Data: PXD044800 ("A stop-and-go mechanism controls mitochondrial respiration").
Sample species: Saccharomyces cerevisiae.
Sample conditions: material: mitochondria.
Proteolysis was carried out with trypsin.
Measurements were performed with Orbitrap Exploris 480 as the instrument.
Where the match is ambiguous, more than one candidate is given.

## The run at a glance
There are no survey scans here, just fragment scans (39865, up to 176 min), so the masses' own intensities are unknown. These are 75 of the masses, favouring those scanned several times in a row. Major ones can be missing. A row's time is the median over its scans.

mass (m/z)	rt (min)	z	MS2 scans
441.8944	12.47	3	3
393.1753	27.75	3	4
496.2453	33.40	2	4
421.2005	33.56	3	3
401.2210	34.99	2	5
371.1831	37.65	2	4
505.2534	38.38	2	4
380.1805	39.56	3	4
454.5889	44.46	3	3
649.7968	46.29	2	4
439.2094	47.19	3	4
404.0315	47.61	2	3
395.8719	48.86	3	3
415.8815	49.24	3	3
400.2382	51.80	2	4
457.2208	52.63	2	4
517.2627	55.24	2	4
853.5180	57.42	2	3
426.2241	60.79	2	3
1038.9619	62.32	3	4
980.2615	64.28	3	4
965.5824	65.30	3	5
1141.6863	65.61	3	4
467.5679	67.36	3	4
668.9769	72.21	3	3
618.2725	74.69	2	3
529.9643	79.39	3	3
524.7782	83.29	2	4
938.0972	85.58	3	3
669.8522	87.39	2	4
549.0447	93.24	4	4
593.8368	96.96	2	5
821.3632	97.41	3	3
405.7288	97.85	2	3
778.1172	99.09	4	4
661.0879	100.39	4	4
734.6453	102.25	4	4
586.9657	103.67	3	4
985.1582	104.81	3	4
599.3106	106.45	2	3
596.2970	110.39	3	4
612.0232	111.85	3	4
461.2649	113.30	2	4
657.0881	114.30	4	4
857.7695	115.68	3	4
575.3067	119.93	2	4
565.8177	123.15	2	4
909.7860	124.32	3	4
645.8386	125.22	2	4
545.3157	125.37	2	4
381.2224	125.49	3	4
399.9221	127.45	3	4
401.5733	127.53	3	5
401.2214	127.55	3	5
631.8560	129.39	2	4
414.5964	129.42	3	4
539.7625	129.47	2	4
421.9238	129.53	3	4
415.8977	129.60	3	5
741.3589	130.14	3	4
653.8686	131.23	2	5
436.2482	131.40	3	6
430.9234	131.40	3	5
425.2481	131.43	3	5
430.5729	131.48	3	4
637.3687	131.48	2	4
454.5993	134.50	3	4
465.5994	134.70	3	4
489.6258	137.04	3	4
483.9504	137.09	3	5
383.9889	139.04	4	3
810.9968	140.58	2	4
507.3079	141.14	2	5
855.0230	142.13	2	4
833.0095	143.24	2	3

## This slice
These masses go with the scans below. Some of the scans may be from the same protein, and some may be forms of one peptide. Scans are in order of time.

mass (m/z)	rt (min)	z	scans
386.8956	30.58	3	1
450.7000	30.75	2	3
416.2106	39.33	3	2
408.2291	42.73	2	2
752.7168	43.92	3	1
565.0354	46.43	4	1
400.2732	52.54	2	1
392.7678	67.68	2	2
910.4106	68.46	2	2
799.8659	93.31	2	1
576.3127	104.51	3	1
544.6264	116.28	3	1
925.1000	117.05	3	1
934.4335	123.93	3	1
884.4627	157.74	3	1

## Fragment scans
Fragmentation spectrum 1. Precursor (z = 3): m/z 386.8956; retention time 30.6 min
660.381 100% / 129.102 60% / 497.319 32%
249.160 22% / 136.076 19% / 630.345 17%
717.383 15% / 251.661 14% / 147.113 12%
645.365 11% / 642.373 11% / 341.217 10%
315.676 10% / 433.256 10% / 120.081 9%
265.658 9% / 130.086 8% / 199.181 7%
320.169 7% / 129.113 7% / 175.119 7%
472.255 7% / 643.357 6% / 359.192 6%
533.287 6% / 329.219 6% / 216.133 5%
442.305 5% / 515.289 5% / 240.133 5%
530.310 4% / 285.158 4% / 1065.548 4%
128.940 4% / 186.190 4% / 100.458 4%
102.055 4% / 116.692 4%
Hits:
  SKLLSPEEKK, 99%
Protein: Mitochondrial inner membrane m-AAA protease component YTA12 (YTA12, P40341)
Annotation: 147.113 [y1+]; 533.287 [y4+]; 630.345 [y5+]; 315.676 [y5++]; 717.383 [y6+]; 359.192 [y6++]; 216.133 [b2+]; 329.219 [b3+]; 442.305 [b4+]; 129.102 [y1-H2O+]; 130.086 [y1-NH3+]; 515.289 [y4-H2O+]; 102.055 [Imm-E]

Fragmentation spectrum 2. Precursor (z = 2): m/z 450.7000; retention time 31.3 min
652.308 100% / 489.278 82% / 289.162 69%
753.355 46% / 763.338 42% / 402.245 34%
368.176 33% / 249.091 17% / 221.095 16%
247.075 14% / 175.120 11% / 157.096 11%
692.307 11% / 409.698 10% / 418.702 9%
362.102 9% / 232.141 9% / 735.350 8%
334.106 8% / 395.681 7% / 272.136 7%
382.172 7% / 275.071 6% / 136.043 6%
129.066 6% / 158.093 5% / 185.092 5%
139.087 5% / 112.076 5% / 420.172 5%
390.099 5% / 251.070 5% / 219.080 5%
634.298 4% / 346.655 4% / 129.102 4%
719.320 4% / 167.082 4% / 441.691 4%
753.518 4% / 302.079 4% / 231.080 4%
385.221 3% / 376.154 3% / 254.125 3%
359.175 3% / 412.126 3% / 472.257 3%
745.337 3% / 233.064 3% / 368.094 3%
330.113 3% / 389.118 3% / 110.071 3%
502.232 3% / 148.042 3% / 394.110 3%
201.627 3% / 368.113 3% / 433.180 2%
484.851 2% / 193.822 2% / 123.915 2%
Hits:
  M(+15.99)TM(+31.99)SLGGR, 90%
Protein: Mitochondrial inner membrane m-AAA protease component YTA12 (YTA12, P40341)
Annotation: 175.120 [y1+]; 232.141 [y2+]; 289.162 [y3+]; 402.245 [y4+]; 201.627 [y4++]; 489.278 [y5+]; 652.308 [y6+]; 753.355 [y7+]; 249.091 [b2+]; 412.126 [b3+]; 158.093 [y1-NH3+]; 272.136 [y3-NH3+]; 385.221 [y4-NH3+]; 472.257 [y5-NH3+]; 634.298 [y6-H2O+]; 735.350 [y7-H2O+]; 368.176 [y7-H2O++]; 185.092 [b2-CH4SO+]; 231.080 [b2-H2O+]; 394.110 [b3-H2O+]; 221.095 [a2+]; 418.702 [parent-CH4SO++]; 441.691 [parent-H2O++]; 251.070 [internal-M(+31.99)S]

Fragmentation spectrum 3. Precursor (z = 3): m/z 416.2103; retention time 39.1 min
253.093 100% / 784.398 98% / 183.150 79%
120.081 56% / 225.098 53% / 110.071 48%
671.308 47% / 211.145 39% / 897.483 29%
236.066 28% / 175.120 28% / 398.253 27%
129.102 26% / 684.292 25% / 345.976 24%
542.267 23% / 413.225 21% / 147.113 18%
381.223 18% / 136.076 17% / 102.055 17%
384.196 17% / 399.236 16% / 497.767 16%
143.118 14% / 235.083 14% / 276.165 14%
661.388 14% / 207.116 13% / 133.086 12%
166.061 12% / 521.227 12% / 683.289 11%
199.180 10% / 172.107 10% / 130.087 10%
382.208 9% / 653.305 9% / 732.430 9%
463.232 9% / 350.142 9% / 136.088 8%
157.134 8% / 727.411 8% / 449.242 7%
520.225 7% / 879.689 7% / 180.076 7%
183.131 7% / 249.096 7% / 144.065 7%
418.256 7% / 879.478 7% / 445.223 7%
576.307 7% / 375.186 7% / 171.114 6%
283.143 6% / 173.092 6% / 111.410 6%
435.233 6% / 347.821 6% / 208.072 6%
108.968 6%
Hits:
  DHPIIEEHTR, 99%
Protein: Cytochrome oxidase assembly protein SHY1 (SHY1, P53266)
Annotation: 175.120 [y1+]; 276.165 [y2+]; 413.225 [y3+]; 207.116 [y3++]; 542.267 [y4+]; 671.308 [y5+]; 784.398 [y6+]; 897.483 [y7+]; 449.242 [y7++]; 497.767 [y8++]; 253.093 [b2+]; 350.142 [b3+]; 463.232 [b4+]; 576.307 [b5+]; 653.305 [y5-H2O+]; 879.478 [y7-H2O+]; 235.083 [b2-H2O+]; 445.223 [b4-H2O+]; 225.098 [a2+]; 435.233 [a4+]; 183.150 [internal-PI-CO]; 211.145 [internal-PI]; 102.055 [Imm-E]; 110.071 [Imm-H]

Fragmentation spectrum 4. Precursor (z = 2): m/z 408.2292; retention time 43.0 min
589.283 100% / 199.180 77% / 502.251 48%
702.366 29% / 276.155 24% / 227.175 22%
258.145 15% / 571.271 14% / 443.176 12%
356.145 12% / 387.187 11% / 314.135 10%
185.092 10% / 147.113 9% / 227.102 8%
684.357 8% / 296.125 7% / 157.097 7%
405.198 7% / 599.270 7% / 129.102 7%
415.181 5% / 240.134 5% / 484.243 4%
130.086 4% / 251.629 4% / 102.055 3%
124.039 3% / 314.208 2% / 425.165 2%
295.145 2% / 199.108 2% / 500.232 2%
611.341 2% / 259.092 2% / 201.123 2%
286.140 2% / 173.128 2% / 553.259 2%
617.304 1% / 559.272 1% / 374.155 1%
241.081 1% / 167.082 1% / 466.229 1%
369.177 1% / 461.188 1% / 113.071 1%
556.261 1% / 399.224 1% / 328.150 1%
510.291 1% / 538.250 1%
Hits:
  LLSPEEK, 99%
Protein: Mitochondrial inner membrane m-AAA protease component YTA12 (YTA12, P40341) (or a close relative)
Annotation: 147.113 [y1+]; 276.155 [y2+]; 405.198 [y3+]; 502.251 [y4+]; 251.629 [y4++]; 589.283 [y5+]; 295.145 [y5++]; 702.366 [y6+]; 227.175 [b2+]; 314.208 [b3+]; 129.102 [y1-H2O+]; 130.086 [y1-NH3+]; 258.145 [y2-H2O+]; 387.187 [y3-H2O+]; 484.243 [y4-H2O+]; 571.271 [y5-H2O+]; 286.140 [y5-H2O++]; 684.357 [y6-H2O+]; 199.180 [a2+]; 399.224 [parent-H2O++]; 157.097 [internal-SP-CO]; 167.082 [internal-SP-H2O]; 173.128 [internal-LS-CO]; 185.092 [internal-SP]; 199.108 [internal-PE-CO]; 201.123 [internal-LS]; 227.102 [internal-PE]; 241.081 [internal-EE-H2O]; 259.092 [internal-EE]; 296.125 [internal-SPE-H2O]; 314.135 [internal-SPE]; 356.145 [internal-PEE]; 443.176 [internal-SPEE]; 102.055 [Imm-E]

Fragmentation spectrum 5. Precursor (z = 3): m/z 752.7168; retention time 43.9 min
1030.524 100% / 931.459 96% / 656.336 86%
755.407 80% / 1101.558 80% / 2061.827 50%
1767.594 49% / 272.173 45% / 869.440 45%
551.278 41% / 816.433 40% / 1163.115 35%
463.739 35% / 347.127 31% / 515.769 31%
Hits:
  REPTTAVNGTQAVDNNTSKPR, 90%
Protein: Cytochrome oxidase assembly protein SHY1 (SHY1, P53266)
Annotation: 272.173 [y2+]; 816.433 [y7+]; 931.459 [y8+]; 1030.524 [y9+]; 515.769 [y9++]; 1101.558 [y10+]; 551.278 [y10++]; 656.336 [b6+]; 755.407 [b7+]; 869.440 [b8+]; 463.739 [b9++]

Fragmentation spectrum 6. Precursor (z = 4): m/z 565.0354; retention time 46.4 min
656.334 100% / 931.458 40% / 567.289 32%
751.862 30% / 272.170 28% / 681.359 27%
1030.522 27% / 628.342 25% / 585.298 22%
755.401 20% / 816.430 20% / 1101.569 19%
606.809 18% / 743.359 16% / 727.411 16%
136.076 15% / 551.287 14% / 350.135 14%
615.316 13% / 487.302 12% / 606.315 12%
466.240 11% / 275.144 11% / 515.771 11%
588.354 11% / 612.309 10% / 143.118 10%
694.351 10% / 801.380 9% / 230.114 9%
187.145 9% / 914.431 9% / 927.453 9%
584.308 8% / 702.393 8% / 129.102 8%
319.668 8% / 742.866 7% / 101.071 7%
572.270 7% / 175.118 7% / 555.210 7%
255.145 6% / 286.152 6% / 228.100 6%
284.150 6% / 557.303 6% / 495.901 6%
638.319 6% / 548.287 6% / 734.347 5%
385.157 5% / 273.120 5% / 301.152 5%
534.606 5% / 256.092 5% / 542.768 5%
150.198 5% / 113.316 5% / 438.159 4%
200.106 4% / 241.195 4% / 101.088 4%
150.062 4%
Against scan 5, the neutral mass is about 0.98 Da heavier. Shared peaks include that scan's b7+, y2+, y7+, y8+, y9+, y9++, y10+ and y10++.
Hits:
  REPTTAVN(+0.98)GTQAVDNNTSKPR, 99%
Protein: Cytochrome oxidase assembly protein SHY1 (SHY1, P53266)
Annotation: 175.118 [y1+]; 272.170 [y2+]; 487.302 [y4+]; 588.354 [y5+]; 702.393 [y6+]; 816.430 [y7+]; 931.458 [y8+]; 466.240 [y8++]; 1030.522 [y9+]; 515.771 [y9++]; 1101.569 [y10+]; 551.287 [y10++]; 615.316 [y11++]; 694.351 [y13++]; 751.862 [y14++]; 534.606 [y15+++]; 286.152 [b2+]; 585.298 [b5+]; 656.334 [b6+]; 755.401 [b7+]; 927.453 [b9+]; 255.145 [y2-NH3+]; 914.431 [y8-NH3+]; 542.768 [y10-NH3++]; 606.315 [y11-H2O++]; 606.809 [y11-NH3++]; 742.866 [y14-H2O++]; 743.359 [y14-NH3++]; 567.289 [b5-H2O+]; 284.150 [b5-H2O++]; 638.319 [b6-H2O+]; 319.668 [b6-H2O++]; 557.303 [a5+]; 628.342 [a6+]; 727.411 [a7+]; 230.114 [internal-TQ]; 301.152 [internal-TQA]; 101.071 [Imm-Q]

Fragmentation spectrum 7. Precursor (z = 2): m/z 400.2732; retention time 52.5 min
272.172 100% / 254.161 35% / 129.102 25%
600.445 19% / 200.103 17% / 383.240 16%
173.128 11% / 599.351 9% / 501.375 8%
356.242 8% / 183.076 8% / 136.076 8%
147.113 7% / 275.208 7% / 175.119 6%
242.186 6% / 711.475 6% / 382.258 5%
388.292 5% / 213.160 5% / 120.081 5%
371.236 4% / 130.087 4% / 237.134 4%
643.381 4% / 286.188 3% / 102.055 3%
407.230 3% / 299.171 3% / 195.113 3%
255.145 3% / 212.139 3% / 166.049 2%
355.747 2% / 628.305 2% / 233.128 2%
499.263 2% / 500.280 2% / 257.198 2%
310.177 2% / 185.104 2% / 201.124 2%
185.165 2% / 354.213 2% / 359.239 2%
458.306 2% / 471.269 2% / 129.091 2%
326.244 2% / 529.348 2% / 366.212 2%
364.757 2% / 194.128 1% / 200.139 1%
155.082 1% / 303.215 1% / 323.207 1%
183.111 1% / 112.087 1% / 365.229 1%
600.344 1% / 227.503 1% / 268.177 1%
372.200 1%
Hits:
  AQVLLKK, 99%
Protein: Mitochondrial inner membrane m-AAA protease component YTA12 (YTA12, P40341)
Annotation: 147.113 [y1+]; 275.208 [y2+]; 388.292 [y3+]; 501.375 [y4+]; 600.445 [y5+]; 364.757 [y6++]; 200.103 [b2+]; 299.171 [b3+]; 129.102 [y1-H2O+]; 130.087 [y1-NH3+]; 257.198 [y2-H2O+]; 711.475 [y6-NH3+]; 356.242 [y6-NH3++]; 183.076 [b2-NH3+]; 326.244 [internal-VLL]

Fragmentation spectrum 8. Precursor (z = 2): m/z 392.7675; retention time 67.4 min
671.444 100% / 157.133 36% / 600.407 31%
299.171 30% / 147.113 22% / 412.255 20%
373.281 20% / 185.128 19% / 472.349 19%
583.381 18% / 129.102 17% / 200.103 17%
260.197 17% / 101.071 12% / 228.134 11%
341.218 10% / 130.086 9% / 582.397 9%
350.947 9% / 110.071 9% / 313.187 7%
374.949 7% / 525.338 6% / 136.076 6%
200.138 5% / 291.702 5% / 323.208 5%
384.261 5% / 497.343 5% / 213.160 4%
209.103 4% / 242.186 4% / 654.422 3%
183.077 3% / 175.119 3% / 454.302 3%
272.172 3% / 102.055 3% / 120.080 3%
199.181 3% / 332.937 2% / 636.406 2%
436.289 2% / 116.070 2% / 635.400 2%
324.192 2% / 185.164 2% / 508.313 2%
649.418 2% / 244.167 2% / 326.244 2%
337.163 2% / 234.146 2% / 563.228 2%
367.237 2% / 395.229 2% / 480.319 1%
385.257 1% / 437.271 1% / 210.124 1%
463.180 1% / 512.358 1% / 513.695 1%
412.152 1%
Hits:
  IAQVLLK, 99%
Protein: Mitochondrial inner membrane m-AAA protease component YTA12 (YTA12, P40341)
Annotation: 147.113 [y1+]; 260.197 [y2+]; 373.281 [y3+]; 472.349 [y4+]; 600.407 [y5+]; 671.444 [y6+]; 185.128 [b2+]; 313.187 [b3+]; 412.255 [b4+]; 525.338 [b5+]; 129.102 [y1-H2O+]; 130.086 [y1-NH3+]; 242.186 [y2-H2O+]; 583.381 [y5-NH3+]; 654.422 [y6-NH3+]; 395.229 [b4-NH3+]; 508.313 [b5-NH3+]; 157.133 [a2+]; 384.261 [a4+]; 497.343 [a5+]; 185.164 [internal-VL-CO]; 200.103 [internal-AQ]; 200.138 [internal-QV-CO]; 213.160 [internal-VL]; 228.134 [internal-QV]; 299.171 [internal-AQV]; 326.244 [internal-VLL]; 341.218 [internal-QVL]; 454.302 [internal-QVLL]; 101.071 [Imm-Q]

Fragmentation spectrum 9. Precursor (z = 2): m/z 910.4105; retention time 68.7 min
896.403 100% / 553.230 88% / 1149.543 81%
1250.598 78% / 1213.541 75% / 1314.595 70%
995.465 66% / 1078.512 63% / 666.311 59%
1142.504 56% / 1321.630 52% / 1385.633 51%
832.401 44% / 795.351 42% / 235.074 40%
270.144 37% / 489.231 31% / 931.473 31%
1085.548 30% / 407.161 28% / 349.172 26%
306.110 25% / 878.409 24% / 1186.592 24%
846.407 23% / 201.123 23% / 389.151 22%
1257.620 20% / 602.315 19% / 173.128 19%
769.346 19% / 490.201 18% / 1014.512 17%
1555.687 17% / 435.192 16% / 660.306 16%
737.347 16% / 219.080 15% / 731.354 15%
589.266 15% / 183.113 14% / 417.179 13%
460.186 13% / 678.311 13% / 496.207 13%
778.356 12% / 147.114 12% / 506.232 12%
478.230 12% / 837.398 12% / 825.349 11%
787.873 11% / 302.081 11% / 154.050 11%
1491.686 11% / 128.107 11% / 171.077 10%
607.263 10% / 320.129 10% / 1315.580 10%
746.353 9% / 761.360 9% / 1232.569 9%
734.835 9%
Hits:
  VTSMATAM(+31.99)VTELGM(+15.99)SDK, 80%
  VTSM(+31.99)ATAMVTELGM(+15.99)SDK, 10%
The site of the modification is ambiguous.
Protein: Mitochondrial inner membrane m-AAA protease component YTA12 (YTA12, P40341)
Annotation for the first candidate: 147.114 [y1+]; 349.172 [y3+]; 496.207 [y4+]; 553.230 [y5+]; 666.311 [y6+]; 795.351 [y7+]; 896.403 [y8+]; 995.465 [y9+]; 201.123 [b2+]; 825.349 [b8+]; 602.315 [y6-CH4SO+]; 731.354 [y7-CH4SO+]; 832.401 [y8-CH4SO+]; 931.473 [y9-CH4SO+]; 489.231 [y9-H2O++]; 183.113 [b2-H2O+]; 270.144 [b3-H2O+]; 173.128 [a2+]; 878.409 [parent-CH4SO++]; 320.129 [internal-TSM]; 407.161 [internal-ATAM(+31.99)]; 435.192 [internal-TAM(+31.99)V]

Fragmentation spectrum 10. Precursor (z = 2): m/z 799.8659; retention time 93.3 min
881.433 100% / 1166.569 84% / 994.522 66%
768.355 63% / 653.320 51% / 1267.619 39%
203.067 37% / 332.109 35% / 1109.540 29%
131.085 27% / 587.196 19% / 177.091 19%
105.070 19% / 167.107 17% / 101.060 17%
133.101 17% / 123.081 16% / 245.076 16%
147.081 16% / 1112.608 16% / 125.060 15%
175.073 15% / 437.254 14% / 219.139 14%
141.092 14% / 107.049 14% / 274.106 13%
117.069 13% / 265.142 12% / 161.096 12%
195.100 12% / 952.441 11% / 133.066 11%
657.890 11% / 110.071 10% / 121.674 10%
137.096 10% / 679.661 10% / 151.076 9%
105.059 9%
Hits:
  SDETGDIIDSEVYR, 99%
Protein: Mitochondrial inner membrane m-AAA protease component YTA12 (YTA12, P40341)
Annotation: 437.254 [y3+]; 653.320 [y5+]; 768.355 [y6+]; 881.433 [y7+]; 994.522 [y8+]; 1109.540 [y9+]; 1166.569 [y10+]; 1267.619 [y11+]; 203.067 [b2+]; 332.109 [b3+]; 587.196 [b6-H2O+]; 175.073 [a2+]; 245.076 [internal-DE]; 274.106 [internal-TGD]

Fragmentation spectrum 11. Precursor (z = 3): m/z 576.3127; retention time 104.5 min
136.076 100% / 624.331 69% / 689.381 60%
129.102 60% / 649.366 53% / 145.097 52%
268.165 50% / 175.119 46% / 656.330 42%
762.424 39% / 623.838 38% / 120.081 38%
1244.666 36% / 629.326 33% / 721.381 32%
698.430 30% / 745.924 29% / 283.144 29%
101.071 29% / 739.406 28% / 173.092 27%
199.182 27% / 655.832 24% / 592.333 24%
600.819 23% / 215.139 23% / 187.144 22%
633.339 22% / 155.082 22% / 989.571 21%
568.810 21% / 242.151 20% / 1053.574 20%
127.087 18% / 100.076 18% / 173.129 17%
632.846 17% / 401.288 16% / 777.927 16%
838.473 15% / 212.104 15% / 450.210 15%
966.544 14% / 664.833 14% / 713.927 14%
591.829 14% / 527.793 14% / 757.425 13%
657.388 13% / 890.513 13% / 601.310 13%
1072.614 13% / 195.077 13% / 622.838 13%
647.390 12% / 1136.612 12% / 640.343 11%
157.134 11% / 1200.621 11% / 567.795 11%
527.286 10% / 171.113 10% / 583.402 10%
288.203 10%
Hits:
  ATLLQM(+15.99)YKDM(+15.99)VIIR, 99%
Protein: Pyruvate dehydrogenase E1 component subunit alpha, mitochondrial (PDA1, P16387)
Annotation: 175.119 [y1+]; 288.203 [y2+]; 401.288 [y3+]; 647.390 [y5+]; 762.424 [y6+]; 890.513 [y7+]; 1053.574 [y8+]; 527.286 [y8++]; 1200.621 [y9+]; 600.819 [y9++]; 664.833 [y10++]; 721.381 [y11++]; 777.927 [y12++]; 173.092 [b2+]; 989.571 [y8-CH4SO+]; 1136.612 [y9-CH4SO+]; 568.810 [y9-CH4SO++]; 655.832 [y10-H2O++]; 656.330 [y10-NH3++]; 689.381 [y11-CH4SO++]; 745.924 [y12-CH4SO++]; 155.082 [b2-H2O+]; 268.165 [b3-H2O+]; 145.097 [a2+]; 101.071 [Imm-Q]; 136.076 [Imm-Y]

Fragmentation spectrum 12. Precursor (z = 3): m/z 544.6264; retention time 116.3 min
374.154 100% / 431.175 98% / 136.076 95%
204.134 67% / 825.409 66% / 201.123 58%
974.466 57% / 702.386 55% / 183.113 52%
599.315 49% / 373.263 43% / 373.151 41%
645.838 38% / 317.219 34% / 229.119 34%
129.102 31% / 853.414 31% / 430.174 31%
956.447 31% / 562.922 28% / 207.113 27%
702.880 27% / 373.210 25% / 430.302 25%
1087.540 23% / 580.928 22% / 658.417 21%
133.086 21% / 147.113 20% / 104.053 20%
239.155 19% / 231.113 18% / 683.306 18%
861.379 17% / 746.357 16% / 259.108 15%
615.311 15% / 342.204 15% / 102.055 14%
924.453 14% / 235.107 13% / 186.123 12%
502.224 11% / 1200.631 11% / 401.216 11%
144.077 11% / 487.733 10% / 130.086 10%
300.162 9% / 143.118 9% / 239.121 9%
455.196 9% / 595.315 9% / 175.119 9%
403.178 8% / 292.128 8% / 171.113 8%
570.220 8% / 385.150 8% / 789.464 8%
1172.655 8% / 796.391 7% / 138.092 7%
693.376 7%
Hits:
  EVLTREDMIDLLGK, 99%
Protein: Mitochondrial inner membrane m-AAA protease component YTA12 (YTA12, P40341)
Annotation: 147.113 [y1+]; 204.134 [y2+]; 317.219 [y3+]; 430.302 [y4+]; 658.417 [y6+]; 789.464 [y7+]; 595.315 [y10++]; 645.838 [y11++]; 702.386 [y12++]; 229.119 [b2+]; 342.204 [b3+]; 974.466 [b8+]; 487.733 [b8++]; 1087.540 [b9+]; 129.102 [y1-H2O+]; 130.086 [y1-NH3+]; 186.123 [y2-H2O+]; 693.376 [y12-H2O++]; 825.409 [b7-H2O+]; 956.447 [b8-H2O+]; 102.055 [a1+]; 201.123 [a2+]; 502.224 [internal-TRED]; 104.053 [Imm-M]

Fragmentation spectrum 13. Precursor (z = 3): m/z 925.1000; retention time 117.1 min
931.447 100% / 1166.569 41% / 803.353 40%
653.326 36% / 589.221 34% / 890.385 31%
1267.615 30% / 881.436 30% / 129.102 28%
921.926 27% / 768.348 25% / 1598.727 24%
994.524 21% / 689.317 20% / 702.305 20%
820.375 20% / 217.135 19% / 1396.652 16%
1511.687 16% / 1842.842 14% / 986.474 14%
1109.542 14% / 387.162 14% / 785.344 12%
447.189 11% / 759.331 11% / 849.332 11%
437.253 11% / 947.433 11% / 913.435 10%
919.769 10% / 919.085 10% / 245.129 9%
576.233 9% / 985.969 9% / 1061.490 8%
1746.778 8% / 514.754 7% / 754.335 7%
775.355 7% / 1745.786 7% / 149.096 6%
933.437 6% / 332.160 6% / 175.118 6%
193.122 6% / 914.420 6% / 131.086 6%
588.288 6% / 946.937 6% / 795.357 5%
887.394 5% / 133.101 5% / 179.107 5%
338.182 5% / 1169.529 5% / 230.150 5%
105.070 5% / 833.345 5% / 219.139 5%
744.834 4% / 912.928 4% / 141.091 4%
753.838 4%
Relative to scan 10, the neutral mass is about 1174.56 Da heavier. The peaks in common include scan 10's y3+, y5+, y6+, y7+, y8+, y9+, y10+ and y11+.
Hits:
  RDDSDLTKPFSDETGDIIDSEVYR, 99%
Protein: Mitochondrial inner membrane m-AAA protease component YTA12 (YTA12, P40341)
Annotation: 175.118 [y1+]; 338.182 [y2+]; 437.253 [y3+]; 653.326 [y5+]; 768.348 [y6+]; 881.436 [y7+]; 994.524 [y8+]; 1109.542 [y9+]; 1166.569 [y10+]; 1267.615 [y11+]; 1396.652 [y12+]; 1511.687 [y13+]; 1598.727 [y14+]; 1745.786 [y15+]; 1842.842 [y16+]; 921.926 [y16++]; 985.969 [y17++]; 387.162 [b3+]; 589.221 [b5+]; 702.305 [b6+]; 803.353 [b7+]; 931.447 [b8+]; 514.754 [b9++]; 588.288 [b10++]; 689.317 [b12++]; 753.838 [b13++]; 890.385 [b16++]; 946.937 [b17++]; 785.344 [b7-H2O+]; 913.435 [b8-H2O+]; 914.420 [b8-NH3+]; 744.834 [b13-H2O++]; 795.357 [b14-H2O++]; 775.355 [a7+]; 217.135 [internal-PF-CO]; 230.150 [internal-TK]; 245.129 [internal-PF]; 332.160 [internal-PFS]; 447.189 [internal-PFSD]; 576.233 [internal-PFSDE]; 754.335 [b13++ 13C]; 947.433 [b17++ 13C]; 986.474 [y17++ 13C]; 1746.778 [y15+ 13C]

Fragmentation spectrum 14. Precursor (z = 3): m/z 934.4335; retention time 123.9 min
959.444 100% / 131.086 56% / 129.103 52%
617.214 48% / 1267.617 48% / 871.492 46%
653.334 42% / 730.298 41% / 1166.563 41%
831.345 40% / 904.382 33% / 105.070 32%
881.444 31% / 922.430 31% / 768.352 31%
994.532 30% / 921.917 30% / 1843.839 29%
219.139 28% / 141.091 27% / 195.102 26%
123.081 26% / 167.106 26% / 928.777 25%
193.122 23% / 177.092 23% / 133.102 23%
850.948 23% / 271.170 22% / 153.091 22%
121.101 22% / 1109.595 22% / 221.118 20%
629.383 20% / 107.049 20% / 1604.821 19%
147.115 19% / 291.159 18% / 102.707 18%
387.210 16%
Hits:
  (+27.99)-RDDSDLTKPFSDETGDIIDSEVYR, 35%
  another sequence or form, 65%
Protein: Mitochondrial inner membrane m-AAA protease component YTA12 (YTA12, P40341), if the peptide is right
Annotation: 768.352 [y6+]; 881.444 [y7+]; 994.532 [y8+]; 1166.563 [y10+]; 1267.617 [y11+]; 921.917 [y16++]; 617.214 [b5+]; 730.298 [b6+]; 831.345 [b7+]; 959.444 [b8+]; 904.382 [b16++]

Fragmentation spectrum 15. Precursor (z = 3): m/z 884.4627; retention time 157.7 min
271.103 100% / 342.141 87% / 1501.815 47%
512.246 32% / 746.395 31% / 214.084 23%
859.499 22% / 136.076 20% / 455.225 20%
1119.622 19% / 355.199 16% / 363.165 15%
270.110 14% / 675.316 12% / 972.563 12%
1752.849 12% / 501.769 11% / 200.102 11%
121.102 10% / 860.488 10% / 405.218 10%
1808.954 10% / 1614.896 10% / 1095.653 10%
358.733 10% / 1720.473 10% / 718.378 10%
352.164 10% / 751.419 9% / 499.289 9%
Hits:
  (+27.99)-GQGALGYAQYLPGDIFLLTEQQLK, 90%
Protein: Mitochondrial inner membrane m-AAA protease component YTA12 (YTA12, P40341)
Annotation: 746.395 [y6+]; 859.499 [y7+]; 972.563 [y8+]; 1119.622 [y9+]; 1501.815 [y13+]; 751.419 [y13++]; 1614.896 [y14+]; 214.084 [b2+]; 271.103 [b3+]; 342.141 [b4+]; 455.225 [b5+]; 512.246 [b6+]; 675.316 [b7+]; 499.289 [y4-NH3+]; 200.102 [internal-AQ]; 270.110 [internal-PGD]; 363.165 [internal-YAQ]; 136.076 [Imm-Y]

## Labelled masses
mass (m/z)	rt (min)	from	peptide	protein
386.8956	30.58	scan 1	SKLLSPEEKK	YTA12
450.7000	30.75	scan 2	M(+15.99)TM(+31.99)SLGGR	YTA12
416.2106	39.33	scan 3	DHPIIEEHTR	SHY1
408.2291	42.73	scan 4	LLSPEEK	YTA12 (or a close relative)
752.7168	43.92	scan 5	REPTTAVNGTQAVDNNTSKPR	SHY1
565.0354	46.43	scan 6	REPTTAVN(+0.98)GTQAVDNNTSKPR	SHY1
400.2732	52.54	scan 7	AQVLLKK	YTA12
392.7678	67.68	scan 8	IAQVLLK	YTA12
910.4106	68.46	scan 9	VTSMATAM(+31.99)VTELGM(+15.99)SDK (site uncertain)	YTA12
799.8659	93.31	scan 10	SDETGDIIDSEVYR	YTA12
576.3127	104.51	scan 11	ATLLQM(+15.99)YKDM(+15.99)VIIR	PDA1
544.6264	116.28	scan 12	EVLTREDMIDLLGK	YTA12
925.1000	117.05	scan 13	RDDSDLTKPFSDETGDIIDSEVYR	YTA12
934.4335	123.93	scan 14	(+27.99)-RDDSDLTKPFSDETGDIIDSEVYR (only a guess)	YTA12, if the peptide is right
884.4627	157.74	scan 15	(+27.99)-GQGALGYAQYLPGDIFLLTEQQLK	YTA12

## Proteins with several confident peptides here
- Scans 1, 2, 4, 7, 8, 9, 10, 12, 13 and 15: 10 peptides of Mitochondrial inner membrane m-AAA protease component YTA12 (YTA12, P40341). These scans cover residues 599-608, 639-662, 665-672, 693-709, 718-741 and 764-785 of its 825 residues. 1 of the peptides could also come from a close relative. Scan 14 may belong here too.
- Scans 3, 5 and 6: 2 peptides of Cytochrome oxidase assembly protein SHY1 (SHY1, P53266). These scans cover residues 257-266 and 284-304 of its 389 residues.